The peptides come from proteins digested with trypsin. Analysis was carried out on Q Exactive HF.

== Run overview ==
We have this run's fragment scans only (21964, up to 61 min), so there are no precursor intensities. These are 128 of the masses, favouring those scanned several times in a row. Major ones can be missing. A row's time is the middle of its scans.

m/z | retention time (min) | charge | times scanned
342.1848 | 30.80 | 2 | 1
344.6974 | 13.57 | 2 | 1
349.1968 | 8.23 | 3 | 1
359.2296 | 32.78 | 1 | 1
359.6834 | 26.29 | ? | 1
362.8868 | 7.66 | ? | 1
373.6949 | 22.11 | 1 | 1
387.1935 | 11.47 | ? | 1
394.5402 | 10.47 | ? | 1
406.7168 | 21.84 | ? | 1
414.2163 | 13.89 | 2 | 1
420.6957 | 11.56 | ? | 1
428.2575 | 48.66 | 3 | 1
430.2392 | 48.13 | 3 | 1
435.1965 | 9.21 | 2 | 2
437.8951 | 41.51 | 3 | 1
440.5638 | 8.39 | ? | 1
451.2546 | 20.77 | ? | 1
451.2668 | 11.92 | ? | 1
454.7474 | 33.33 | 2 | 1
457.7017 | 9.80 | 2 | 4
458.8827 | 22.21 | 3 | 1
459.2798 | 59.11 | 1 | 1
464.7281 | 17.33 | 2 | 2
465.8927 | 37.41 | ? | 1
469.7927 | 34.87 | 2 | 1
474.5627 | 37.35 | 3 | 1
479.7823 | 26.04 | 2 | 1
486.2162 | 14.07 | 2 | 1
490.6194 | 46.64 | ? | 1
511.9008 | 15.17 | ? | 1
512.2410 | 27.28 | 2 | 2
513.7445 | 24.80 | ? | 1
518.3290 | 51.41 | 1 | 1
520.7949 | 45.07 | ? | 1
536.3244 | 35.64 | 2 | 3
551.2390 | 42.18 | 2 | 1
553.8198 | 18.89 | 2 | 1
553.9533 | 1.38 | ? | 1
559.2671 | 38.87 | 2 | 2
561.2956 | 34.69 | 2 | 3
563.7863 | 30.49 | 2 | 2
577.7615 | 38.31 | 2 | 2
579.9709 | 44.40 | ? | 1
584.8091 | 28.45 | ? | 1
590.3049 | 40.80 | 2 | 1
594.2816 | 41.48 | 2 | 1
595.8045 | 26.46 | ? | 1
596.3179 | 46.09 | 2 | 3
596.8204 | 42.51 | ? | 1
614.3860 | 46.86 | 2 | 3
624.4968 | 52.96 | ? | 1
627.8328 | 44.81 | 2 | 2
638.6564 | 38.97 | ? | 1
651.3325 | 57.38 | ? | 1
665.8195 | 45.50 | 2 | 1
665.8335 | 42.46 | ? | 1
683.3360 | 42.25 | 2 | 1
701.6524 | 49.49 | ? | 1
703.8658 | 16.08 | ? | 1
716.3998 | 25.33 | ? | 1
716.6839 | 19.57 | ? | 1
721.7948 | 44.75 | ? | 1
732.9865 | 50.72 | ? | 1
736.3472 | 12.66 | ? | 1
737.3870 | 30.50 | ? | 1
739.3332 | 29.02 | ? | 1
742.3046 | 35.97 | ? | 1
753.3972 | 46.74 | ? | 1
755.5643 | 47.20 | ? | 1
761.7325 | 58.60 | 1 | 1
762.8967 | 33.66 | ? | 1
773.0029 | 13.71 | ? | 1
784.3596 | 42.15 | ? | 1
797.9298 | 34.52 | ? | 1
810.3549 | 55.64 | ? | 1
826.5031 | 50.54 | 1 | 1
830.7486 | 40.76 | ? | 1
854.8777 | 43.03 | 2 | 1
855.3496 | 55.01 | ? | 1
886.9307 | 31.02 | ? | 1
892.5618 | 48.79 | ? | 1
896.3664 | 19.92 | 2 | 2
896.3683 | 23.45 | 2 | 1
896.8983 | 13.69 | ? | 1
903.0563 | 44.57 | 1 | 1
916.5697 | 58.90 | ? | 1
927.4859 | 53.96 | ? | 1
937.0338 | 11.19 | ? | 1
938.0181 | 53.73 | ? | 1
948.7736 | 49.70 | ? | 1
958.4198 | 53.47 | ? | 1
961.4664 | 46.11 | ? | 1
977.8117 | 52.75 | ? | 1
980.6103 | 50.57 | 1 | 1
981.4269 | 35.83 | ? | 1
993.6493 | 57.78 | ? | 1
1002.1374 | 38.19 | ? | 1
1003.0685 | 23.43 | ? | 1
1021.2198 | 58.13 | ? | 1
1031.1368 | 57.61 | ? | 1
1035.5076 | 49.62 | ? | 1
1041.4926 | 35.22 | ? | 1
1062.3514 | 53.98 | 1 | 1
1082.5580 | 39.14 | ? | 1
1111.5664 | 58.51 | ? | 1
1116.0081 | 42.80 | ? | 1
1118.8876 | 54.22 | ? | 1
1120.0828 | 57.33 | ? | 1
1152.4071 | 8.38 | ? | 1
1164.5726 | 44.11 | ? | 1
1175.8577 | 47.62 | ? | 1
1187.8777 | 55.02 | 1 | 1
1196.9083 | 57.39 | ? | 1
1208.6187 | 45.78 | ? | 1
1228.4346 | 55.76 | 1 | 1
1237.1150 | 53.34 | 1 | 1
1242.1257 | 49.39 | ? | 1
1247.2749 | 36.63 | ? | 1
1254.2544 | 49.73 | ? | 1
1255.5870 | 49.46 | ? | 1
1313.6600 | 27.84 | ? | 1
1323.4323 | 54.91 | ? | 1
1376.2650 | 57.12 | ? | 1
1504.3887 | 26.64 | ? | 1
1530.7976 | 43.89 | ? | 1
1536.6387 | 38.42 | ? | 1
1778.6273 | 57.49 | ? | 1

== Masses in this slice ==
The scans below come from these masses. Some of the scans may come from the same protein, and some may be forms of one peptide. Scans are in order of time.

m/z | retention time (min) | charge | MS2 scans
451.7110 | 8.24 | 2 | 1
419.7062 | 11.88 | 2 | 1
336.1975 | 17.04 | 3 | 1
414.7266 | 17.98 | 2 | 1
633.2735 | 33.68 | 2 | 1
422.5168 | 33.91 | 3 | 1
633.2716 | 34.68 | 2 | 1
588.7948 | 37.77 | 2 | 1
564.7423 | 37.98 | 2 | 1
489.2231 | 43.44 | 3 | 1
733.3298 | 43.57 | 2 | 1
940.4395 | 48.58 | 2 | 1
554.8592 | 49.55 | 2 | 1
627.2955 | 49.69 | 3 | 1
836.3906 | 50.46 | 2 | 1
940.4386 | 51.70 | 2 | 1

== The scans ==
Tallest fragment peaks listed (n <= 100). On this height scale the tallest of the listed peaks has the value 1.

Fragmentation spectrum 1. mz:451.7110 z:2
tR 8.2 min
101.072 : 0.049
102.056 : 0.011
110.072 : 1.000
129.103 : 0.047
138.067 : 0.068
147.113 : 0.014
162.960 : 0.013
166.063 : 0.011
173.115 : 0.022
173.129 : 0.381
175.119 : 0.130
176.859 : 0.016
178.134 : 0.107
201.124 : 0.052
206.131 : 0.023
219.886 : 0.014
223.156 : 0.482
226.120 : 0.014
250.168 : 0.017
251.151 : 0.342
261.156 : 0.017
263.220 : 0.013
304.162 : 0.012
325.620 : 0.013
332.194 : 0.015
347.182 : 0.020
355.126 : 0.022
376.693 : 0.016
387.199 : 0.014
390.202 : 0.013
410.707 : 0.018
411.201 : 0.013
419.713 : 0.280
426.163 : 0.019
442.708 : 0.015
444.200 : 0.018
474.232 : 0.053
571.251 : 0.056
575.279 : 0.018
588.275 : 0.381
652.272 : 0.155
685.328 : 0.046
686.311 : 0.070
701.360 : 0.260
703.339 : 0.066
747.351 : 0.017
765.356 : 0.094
Matched peaks:
110.072,H immonium
223.156,a2
588.275,y5-CH4SO
251.151,b2
419.713,p-CH4SO^2
701.360,y6-CH4SO
652.272,y5
175.119,y1
765.356,y6
474.232,y4-CH4SO
347.182,b3-H2O
747.351,y6-H2O
442.708,p-H2O^2
387.199,y3-CH4SO
304.162,y2
102.056,E immonium
Sequence: HLNSM[+15.9949]ER
Reliability: 0.95

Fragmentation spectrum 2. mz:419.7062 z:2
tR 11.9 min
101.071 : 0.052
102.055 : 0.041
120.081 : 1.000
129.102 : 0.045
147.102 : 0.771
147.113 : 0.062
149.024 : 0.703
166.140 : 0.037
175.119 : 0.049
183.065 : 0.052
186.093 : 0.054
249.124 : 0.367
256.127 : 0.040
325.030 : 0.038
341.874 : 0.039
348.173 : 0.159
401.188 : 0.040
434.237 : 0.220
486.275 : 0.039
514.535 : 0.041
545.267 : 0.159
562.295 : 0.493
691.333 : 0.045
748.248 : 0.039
Matched peaks:
120.081,F immonium
562.295,y5
249.124,a2
434.237,y4
545.267,y5-NH3
101.071,Q immonium
175.119,y1
691.333,y6
102.055,E immonium
Sequence: FEQGTTR
Reliability: 0.98

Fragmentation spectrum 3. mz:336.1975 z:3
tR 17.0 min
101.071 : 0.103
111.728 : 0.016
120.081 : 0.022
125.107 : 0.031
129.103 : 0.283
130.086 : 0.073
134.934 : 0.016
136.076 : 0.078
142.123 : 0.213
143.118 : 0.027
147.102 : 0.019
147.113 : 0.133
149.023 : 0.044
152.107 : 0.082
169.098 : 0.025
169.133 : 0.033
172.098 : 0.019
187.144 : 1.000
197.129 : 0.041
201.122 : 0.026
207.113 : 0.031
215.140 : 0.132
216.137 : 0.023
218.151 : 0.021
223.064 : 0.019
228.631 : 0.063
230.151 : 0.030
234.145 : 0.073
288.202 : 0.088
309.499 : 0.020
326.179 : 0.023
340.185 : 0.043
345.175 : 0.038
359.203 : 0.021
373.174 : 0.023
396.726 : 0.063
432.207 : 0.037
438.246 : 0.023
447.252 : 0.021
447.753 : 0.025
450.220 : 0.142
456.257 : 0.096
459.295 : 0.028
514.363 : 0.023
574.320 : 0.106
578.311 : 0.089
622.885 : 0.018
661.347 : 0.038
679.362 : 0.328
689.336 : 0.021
Matched peaks:
187.144,a2
679.362,y6
129.103,y1-H2O
450.220,y4
147.113,y1
215.140,b2
578.311,y5
130.086,y1-NH3
234.145,y2
396.726,y7^2
340.185,y6^2
197.129,b2-H2O
661.347,y6-H2O
345.175,internal-TKD
432.207,y4-H2O
230.151,internal-TK
216.137,y2-H2O
438.246,y8-H2O^2
447.252,y8^2
Sequence: LTITKDTSK
Reliability: 0.99

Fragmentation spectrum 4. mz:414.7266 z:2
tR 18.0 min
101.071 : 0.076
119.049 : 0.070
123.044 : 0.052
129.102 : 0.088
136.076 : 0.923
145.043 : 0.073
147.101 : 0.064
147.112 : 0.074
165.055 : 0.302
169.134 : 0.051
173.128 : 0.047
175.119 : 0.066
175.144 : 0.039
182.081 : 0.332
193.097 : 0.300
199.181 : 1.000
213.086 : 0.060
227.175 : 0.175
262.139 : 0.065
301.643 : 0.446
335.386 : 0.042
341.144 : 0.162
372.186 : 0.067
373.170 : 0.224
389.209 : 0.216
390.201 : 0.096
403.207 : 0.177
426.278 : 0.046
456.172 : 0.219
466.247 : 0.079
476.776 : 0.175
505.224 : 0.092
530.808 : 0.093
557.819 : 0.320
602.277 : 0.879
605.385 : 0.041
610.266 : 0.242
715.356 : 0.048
Matched peaks:
199.181,a2
602.277,y5
301.643,y5^2
373.170,y3-NH3
456.172,internal-PDQD
227.175,b2
341.144,internal-PDQ
390.201,y3
505.224,y4
129.102,y1-H2O
101.071,Q immonium
147.112,y1
372.186,y3-H2O
262.139,y2
213.086,internal-PD
715.356,y6
Sequence: ILPDQDK
Reliability: 0.99

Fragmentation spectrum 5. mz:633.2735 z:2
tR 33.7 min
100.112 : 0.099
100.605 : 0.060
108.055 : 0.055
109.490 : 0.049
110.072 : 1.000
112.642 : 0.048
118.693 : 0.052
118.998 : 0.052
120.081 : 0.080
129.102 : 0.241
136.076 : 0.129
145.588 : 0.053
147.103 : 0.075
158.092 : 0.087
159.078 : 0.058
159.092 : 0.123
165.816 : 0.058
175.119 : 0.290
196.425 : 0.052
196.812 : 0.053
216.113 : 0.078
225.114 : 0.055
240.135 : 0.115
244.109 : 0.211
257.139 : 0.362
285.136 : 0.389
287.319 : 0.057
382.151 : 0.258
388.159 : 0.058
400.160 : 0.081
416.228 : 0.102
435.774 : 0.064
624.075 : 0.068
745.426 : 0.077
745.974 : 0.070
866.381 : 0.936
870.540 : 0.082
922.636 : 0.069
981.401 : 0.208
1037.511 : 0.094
Matched peaks:
110.072,H immonium
866.381,y7
285.136,b2
257.139,a2
175.119,y1
382.151,b3-H2O
981.401,y8
158.092,y1-NH3
400.160,b3
120.081,F immonium
Sequence: HFDPEAC[+57.0215]SFR
Reliability: 0.45
Alternatives: something else 0.55

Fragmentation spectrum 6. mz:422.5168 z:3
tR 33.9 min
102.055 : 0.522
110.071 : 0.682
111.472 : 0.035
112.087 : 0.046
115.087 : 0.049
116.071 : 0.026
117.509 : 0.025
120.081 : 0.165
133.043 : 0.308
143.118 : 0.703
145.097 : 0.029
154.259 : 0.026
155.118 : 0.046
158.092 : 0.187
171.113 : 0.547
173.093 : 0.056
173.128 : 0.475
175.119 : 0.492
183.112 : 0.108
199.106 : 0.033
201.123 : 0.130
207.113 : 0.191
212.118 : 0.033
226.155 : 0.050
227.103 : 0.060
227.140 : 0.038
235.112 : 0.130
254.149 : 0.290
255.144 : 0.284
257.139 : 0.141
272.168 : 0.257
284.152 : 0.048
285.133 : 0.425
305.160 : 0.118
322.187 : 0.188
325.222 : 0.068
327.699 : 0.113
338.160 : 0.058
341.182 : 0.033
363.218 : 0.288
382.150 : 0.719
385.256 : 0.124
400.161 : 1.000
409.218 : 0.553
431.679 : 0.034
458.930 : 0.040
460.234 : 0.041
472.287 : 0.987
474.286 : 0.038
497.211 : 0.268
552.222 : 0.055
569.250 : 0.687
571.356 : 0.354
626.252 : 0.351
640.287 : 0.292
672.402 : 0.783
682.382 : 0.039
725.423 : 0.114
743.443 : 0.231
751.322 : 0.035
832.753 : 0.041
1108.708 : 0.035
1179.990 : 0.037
Matched peaks:
400.161,b3
382.150,b3-H2O
569.250,y4
110.071,H immonium
409.218,y3
102.055,E immonium
175.119,y1
285.133,b2
626.252,b5
133.043,C(cam) immonium
640.287,y5
497.211,b4
322.187,y2
158.092,y1-NH3
120.081,F immonium
257.139,a2
305.160,y2-NH3
227.103,internal-PE
552.222,y4-NH3
112.087,R-NH3 immonium
751.322,y6-H2O
199.106,internal-PE-CO
Sequence: HFDPEAC[+57.0215]SFR
Reliability: 0.99

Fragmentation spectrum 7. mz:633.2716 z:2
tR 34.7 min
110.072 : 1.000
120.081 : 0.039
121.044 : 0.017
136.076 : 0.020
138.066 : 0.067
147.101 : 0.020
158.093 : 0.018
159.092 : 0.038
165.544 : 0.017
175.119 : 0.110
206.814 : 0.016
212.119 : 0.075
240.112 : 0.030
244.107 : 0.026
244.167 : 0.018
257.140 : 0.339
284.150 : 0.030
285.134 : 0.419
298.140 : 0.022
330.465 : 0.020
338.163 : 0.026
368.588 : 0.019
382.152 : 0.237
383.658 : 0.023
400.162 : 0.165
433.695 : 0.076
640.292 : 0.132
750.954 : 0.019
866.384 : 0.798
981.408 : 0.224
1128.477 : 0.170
Same neutral mass as scan 6, in a different charge state. Shared peaks include that scan's b2, b3, y1 and y5.
Matched peaks:
110.072,H immonium
866.384,y7
285.134,b2
257.140,a2
382.152,b3-H2O
981.408,y8
1128.477,y9
400.162,b3
640.292,y5
175.119,y1
433.695,y7^2
120.081,F immonium
298.140,internal-PEA
158.093,y1-NH3
Sequence: HFDPEAC[+57.0215]SFR
Reliability: 0.99

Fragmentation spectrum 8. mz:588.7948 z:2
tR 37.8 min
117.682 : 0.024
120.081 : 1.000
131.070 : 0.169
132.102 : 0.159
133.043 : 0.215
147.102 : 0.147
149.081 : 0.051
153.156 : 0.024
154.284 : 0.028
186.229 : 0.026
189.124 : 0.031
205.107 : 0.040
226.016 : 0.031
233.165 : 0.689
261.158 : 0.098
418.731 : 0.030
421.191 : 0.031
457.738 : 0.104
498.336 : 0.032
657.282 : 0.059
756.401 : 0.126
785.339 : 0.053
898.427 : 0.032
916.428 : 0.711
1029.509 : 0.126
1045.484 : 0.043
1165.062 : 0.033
Matched peaks:
120.081,F immonium
916.428,y8
233.165,a2
133.043,C(cam) immonium
132.102,y1
756.401,y7
1029.509,y9
261.158,b2
1045.484,b9
898.427,y8-H2O
421.191,b3
Sequence: FLC[+57.0215]QRPDGAL
Reliability: 0.75
Alternatives: something else 0.25

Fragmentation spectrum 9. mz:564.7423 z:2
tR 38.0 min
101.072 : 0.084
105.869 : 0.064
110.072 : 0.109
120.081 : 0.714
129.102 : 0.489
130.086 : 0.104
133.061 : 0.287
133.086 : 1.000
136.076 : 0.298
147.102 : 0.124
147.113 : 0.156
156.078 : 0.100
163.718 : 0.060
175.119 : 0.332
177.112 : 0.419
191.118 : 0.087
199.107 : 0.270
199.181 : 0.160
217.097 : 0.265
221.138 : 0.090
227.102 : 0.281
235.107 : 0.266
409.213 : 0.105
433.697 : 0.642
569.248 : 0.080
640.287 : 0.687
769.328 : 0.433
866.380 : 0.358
Relative to scan 6, the neutral mass is about 137.06 Da lighter. Recurring here: scan 6's y1, y3, y4 and y5.
Matched peaks:
120.081,F immonium
640.287,y5
433.697,y7^2
769.328,y6
866.380,y7
175.119,y1
227.102,internal-PE
199.107,internal-PE-CO
235.107,a2
409.213,y3
569.248,y4
Sequence: FDPEAC[+57.0215]SFR
Reliability: 0.99

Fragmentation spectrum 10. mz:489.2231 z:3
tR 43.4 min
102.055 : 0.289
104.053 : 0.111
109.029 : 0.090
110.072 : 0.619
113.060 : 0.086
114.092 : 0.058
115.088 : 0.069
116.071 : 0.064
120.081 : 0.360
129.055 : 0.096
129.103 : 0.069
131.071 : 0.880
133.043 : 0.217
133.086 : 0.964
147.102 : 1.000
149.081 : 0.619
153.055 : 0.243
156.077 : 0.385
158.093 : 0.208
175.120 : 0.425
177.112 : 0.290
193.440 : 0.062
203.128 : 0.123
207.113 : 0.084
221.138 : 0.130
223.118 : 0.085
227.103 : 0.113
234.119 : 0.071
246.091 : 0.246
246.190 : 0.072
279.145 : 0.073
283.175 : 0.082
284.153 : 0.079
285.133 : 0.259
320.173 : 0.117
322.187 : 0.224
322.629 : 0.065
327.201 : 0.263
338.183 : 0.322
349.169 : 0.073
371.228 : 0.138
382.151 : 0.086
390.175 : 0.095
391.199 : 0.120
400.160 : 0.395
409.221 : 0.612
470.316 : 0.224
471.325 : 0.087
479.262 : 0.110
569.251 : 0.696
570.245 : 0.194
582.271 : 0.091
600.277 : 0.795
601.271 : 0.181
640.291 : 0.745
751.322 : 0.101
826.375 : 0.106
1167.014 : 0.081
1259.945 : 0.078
Against scan 7, this peptide measures about 200.12 Da heavier. The peaks in common include that scan's y1 and y5. Shifted by that mass: that scan's b3 to 600.277 (b5 here).
Matched peaks:
600.277,b5
640.291,y5
569.251,y4
110.072,H immonium
409.221,y3
175.120,y1
400.160,internal-HFD
120.081,F immonium
338.183,b3
102.055,E immonium
285.133,y4^2
322.187,y2
133.043,C(cam) immonium
158.093,y1-NH3
320.173,b3-H2O
826.375,b7
751.322,y6-H2O
582.271,b5-H2O
349.169,b6^2
Sequence: SLHFDPEAC[+57.0215]SFR
Reliability: 0.99

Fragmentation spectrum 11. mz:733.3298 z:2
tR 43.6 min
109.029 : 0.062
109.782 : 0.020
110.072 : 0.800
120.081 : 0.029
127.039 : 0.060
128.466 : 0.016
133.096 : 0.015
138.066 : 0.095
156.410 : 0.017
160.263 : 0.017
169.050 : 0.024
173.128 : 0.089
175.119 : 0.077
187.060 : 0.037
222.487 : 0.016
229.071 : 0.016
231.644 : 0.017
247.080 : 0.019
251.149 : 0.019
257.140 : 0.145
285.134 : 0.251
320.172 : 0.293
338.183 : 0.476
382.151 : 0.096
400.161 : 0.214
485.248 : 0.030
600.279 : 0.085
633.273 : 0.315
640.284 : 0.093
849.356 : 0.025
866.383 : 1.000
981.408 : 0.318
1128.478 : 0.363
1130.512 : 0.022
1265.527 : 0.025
Same neutral mass as scan 10, in a different charge state and at about the same time. Recurring here: scan 10's b3, b5, y1 and y5.
Matched peaks:
866.383,y7
110.072,H immonium
338.183,b3
1128.478,y9
981.408,y8
633.273,y10^2
320.172,b3-H2O
285.134,internal-HF
400.161,internal-HFD
257.140,internal-HF-CO
640.284,y5
173.128,a2
600.279,b5
175.119,y1
485.248,b4
120.081,F immonium
1265.527,y10
849.356,y7-NH3
251.149,internal-LH
Sequence: SLHFDPEAC[+57.0215]SFR
Reliability: 0.99

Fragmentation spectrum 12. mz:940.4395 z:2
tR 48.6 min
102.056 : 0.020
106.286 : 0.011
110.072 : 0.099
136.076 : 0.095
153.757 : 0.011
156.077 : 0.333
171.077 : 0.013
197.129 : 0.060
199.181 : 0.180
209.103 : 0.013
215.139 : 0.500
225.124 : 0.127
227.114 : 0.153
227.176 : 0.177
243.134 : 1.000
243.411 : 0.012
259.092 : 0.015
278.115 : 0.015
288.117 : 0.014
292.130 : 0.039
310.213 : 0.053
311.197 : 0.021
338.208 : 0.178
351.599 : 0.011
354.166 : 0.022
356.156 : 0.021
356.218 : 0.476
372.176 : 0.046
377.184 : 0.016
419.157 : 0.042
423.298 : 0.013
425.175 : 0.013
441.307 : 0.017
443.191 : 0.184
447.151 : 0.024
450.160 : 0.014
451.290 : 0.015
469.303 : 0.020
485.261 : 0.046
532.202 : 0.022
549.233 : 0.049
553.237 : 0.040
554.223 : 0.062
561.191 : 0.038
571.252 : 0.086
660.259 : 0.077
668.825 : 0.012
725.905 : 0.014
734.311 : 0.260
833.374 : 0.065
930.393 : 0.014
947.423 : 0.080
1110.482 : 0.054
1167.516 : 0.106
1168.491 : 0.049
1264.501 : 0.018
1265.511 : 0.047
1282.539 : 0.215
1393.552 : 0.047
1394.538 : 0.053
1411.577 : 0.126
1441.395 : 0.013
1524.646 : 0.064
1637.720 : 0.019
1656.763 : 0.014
Matched peaks:
243.134,b2
215.139,a2
356.218,b3
156.077,y1
734.311,y6
1282.539,y11
443.191,y4
199.181,internal-LL-CO
338.208,b3-H2O
227.176,internal-LL
227.114,y2
225.124,b2-H2O
1411.577,y12
1167.516,y10
110.072,H immonium
136.076,Y immonium
571.252,y5
947.423,y8
833.374,y7
1524.646,y13
554.223,y5-NH3
1110.482,y9
1394.538,y12-NH3
1393.552,y12-H2O
1265.511,y11-NH3
553.237,y5-H2O
292.130,internal-YQ
356.156,y3
469.303,b4
102.056,a1
1637.720,y14
441.307,a4
377.184,internal-YNV
451.290,b4-H2O
278.115,internal-YN
288.117,internal-SEA
450.160,internal-DGYN
930.393,y8-NH3
425.175,y4-H2O
209.103,y2-H2O
Sequence: ELLLEDGYNVYQSEAH
Reliability: 0.99

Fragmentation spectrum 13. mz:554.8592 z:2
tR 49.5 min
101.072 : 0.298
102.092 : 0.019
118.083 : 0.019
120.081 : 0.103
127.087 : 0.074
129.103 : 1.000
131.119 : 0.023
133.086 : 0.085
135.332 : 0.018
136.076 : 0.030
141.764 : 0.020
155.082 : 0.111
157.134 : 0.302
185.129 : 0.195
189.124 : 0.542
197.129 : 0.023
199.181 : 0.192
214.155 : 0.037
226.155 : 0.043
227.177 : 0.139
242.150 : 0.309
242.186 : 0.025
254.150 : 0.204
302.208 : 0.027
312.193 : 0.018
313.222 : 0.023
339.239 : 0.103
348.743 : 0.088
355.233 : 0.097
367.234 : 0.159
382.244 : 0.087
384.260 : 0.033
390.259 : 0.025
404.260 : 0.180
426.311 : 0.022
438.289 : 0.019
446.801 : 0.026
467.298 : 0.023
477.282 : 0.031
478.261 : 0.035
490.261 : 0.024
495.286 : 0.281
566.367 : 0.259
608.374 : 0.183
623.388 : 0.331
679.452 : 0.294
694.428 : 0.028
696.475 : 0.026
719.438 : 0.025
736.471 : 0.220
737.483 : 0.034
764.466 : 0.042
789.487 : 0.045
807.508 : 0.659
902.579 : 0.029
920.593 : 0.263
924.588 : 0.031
Matched peaks:
807.508,b8
189.124,y2
157.134,a2
101.072,Q immonium
679.452,b7
920.593,b9
566.367,b6
254.150,internal-PGV
185.129,b2
608.374,internal-PGVIQI
404.260,b8^2
367.234,internal-PGVI
339.239,internal-LKP
355.233,internal-IQI
382.244,internal-KPGV
924.588,y9
902.579,b9-H2O
302.208,y3
313.222,b3
467.298,b5
Sequence: ALKPGVIQILG
Reliability: 0.99

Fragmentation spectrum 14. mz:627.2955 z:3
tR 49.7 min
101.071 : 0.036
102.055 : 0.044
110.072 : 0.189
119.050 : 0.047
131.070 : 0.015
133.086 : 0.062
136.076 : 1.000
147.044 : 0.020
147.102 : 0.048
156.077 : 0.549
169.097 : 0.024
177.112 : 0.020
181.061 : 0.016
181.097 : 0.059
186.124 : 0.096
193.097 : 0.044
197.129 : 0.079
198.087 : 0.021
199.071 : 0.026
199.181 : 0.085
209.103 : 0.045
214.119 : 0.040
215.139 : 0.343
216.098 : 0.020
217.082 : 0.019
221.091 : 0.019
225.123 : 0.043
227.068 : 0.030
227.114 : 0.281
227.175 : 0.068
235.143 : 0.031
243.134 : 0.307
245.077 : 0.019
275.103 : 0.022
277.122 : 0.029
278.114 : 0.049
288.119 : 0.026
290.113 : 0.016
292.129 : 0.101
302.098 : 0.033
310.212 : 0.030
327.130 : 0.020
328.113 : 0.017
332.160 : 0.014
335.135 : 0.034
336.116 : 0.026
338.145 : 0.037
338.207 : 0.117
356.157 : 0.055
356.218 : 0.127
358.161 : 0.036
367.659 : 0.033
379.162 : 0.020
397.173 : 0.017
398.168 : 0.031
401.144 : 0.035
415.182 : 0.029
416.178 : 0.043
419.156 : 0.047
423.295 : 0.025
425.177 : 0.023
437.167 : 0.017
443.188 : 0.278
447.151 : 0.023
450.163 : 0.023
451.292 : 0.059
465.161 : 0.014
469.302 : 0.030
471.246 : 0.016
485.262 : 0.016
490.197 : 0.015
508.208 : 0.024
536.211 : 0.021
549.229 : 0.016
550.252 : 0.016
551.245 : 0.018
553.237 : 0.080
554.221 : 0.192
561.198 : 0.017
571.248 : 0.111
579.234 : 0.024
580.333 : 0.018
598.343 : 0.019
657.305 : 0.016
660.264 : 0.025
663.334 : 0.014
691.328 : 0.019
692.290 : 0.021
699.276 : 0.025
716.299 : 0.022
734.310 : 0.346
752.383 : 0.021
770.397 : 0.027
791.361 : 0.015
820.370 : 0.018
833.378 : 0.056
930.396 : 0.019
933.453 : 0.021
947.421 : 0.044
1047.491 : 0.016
The same neutral mass as scan 12, in a different charge state. The peaks in common include that scan's y1, y2, y3, y4, y5, y6, y7 and y8.
Matched peaks:
136.076,Y immonium
156.077,y1
734.310,y6
215.139,a2
243.134,b2
227.114,y2
443.188,y4
554.221,y5-NH3
110.072,H immonium
356.218,b3
338.207,b3-H2O
571.248,y5
292.129,internal-YQ
186.124,internal-NV-CO
199.181,internal-LL-CO
553.237,y5-H2O
227.175,internal-LL
451.292,b4-H2O
833.378,y7
356.157,y3
278.114,internal-YN
209.103,y2-H2O
947.421,y8
102.055,a1
193.097,internal-GY-CO
416.178,internal-QSEA
225.123,b2-H2O
214.119,internal-NV
338.145,y3-H2O
358.161,internal-LED
101.071,Q immonium
335.135,internal-GYN
367.659,y6^2
302.098,internal-EDG
469.302,b4
227.068,internal-ED-H2O
277.122,y5-H2O^2
415.182,internal-LEDG
770.397,b7
199.071,internal-SE-H2O
336.116,internal-DGY
288.119,internal-SEA
425.177,y4-H2O
450.163,internal-DGYN
716.299,y6-H2O
933.453,b8
752.383,b7-H2O
198.087,internal-QS-H2O
216.098,internal-QS
379.162,internal-YQS
598.343,b5
221.091,internal-GY
217.082,internal-SE
930.396,y8-NH3
245.077,internal-ED
580.333,b5-H2O
1047.491,b9
471.246,internal-LLED
465.161,internal-EDGY
Sequence: ELLLEDGYNVYQSEAH
Reliability: 0.99

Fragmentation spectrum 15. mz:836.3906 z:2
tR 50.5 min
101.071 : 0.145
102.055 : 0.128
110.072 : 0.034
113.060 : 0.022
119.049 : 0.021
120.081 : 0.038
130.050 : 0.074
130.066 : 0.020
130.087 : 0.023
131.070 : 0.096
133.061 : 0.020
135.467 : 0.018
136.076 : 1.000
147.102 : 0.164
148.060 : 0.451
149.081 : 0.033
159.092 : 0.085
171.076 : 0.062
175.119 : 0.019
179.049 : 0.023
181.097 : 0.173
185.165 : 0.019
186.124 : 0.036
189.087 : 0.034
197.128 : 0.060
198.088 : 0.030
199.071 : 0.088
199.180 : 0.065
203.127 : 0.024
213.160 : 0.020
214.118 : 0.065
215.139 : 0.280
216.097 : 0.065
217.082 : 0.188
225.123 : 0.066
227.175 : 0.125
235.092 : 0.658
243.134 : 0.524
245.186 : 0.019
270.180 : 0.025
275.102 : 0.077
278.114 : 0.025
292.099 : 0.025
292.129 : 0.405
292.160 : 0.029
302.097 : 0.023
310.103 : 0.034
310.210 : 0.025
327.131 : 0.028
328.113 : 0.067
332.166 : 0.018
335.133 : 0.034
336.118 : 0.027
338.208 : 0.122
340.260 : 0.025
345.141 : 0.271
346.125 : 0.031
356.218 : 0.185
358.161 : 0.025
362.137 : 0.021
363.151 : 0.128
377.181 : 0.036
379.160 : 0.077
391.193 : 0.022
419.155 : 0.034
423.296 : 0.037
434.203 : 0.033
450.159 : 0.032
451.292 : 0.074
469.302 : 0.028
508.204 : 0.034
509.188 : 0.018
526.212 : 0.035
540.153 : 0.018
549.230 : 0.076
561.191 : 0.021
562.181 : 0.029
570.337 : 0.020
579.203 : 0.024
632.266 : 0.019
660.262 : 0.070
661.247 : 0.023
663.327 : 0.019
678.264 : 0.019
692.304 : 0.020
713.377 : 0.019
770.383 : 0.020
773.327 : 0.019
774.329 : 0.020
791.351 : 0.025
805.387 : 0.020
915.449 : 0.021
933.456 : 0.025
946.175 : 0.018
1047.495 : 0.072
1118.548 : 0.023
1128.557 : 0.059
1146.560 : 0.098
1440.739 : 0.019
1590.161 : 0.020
Relative to scan 12, this peptide measures about 208.10 Da lighter. The peaks in common include that scan's b2, b3 and b4. Shifted by that mass: that scan's y3 to 148.060 (y1 here), y4 to 235.092 (y2 here), y5 to 363.151 (y3 here), y6 to 526.212 (y4 here).
Matched peaks:
136.076,Y immonium
235.092,y2
243.134,b2
148.060,y1
292.129,internal-YQ
215.139,a2
345.141,y3-H2O
217.082,y2-H2O
356.218,b3
101.071,Q immonium
102.055,a1
363.151,y3
227.175,internal-LL
338.208,b3-H2O
1146.560,b10
379.160,internal-YQS
130.050,y1-H2O
451.292,b4-H2O
1047.495,b9
225.123,b2-H2O
216.097,internal-QS
199.180,internal-LL-CO
214.118,internal-NV
1128.557,b10-H2O
186.124,internal-NV-CO
377.181,internal-YNV
526.212,y4
335.133,internal-GYN
508.204,y4-H2O
434.203,internal-GYNV
450.159,internal-DGYN
346.125,y3-NH3
198.088,internal-QS-H2O
469.302,b4
336.118,internal-DGY
340.260,internal-LLL
933.456,b8
278.114,internal-YN
358.161,internal-LED
302.097,internal-EDG
915.449,b8-H2O
713.377,b6
509.188,y4-NH3
Sequence: ELLLEDGYNVYQSE
Reliability: 0.99

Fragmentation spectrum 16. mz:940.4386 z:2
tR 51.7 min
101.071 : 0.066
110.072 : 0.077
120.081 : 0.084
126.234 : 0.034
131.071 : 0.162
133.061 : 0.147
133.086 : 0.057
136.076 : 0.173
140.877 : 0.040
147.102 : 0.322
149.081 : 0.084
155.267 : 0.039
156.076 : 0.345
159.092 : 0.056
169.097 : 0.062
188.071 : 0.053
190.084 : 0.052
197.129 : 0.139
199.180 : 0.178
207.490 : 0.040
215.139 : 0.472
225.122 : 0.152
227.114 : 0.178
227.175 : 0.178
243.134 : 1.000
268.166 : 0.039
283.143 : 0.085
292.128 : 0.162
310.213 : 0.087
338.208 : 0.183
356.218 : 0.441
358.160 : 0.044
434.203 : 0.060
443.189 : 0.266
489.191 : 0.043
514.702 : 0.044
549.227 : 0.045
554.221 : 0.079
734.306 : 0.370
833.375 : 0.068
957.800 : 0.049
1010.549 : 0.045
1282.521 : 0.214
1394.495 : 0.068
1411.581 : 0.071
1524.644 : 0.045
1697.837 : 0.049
Same precursor as scan 12, but 3 min later. Recurring here: scan 12's y1, y2, y4, y6, y7, y11, y12 and y13.
Matched peaks:
243.134,b2
215.139,a2
356.218,b3
734.306,y6
156.076,y1
443.189,y4
1282.521,y11
338.208,b3-H2O
199.180,internal-LL-CO
227.114,y2
227.175,internal-LL
136.076,Y immonium
292.128,internal-YQ
225.122,b2-H2O
554.221,y5-NH3
110.072,H immonium
1411.581,y12
833.375,y7
101.071,Q immonium
434.203,internal-GYNV
1524.644,y13
358.160,internal-LED
Sequence: ELLLEDGYNVYQSEAH
Reliability: 0.99

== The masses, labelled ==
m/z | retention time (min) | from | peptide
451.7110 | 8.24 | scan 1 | HLNSM[+15.9949]ER
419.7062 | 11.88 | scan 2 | FEQGTTR
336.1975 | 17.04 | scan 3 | LTITKDTSK
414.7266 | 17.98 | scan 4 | ILPDQDK
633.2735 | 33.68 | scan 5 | HFDPEAC[+57.0215]SFR (only a guess)
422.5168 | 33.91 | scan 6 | HFDPEAC[+57.0215]SFR
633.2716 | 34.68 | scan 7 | HFDPEAC[+57.0215]SFR
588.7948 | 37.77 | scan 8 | FLC[+57.0215]QRPDGAL (uncertain)
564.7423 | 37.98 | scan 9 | FDPEAC[+57.0215]SFR
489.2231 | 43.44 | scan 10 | SLHFDPEAC[+57.0215]SFR
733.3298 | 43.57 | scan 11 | SLHFDPEAC[+57.0215]SFR
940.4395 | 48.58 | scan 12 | ELLLEDGYNVYQSEAH
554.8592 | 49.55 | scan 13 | ALKPGVIQILG
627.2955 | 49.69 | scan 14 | ELLLEDGYNVYQSEAH
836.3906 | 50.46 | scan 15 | ELLLEDGYNVYQSE
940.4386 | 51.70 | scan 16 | ELLLEDGYNVYQSEAH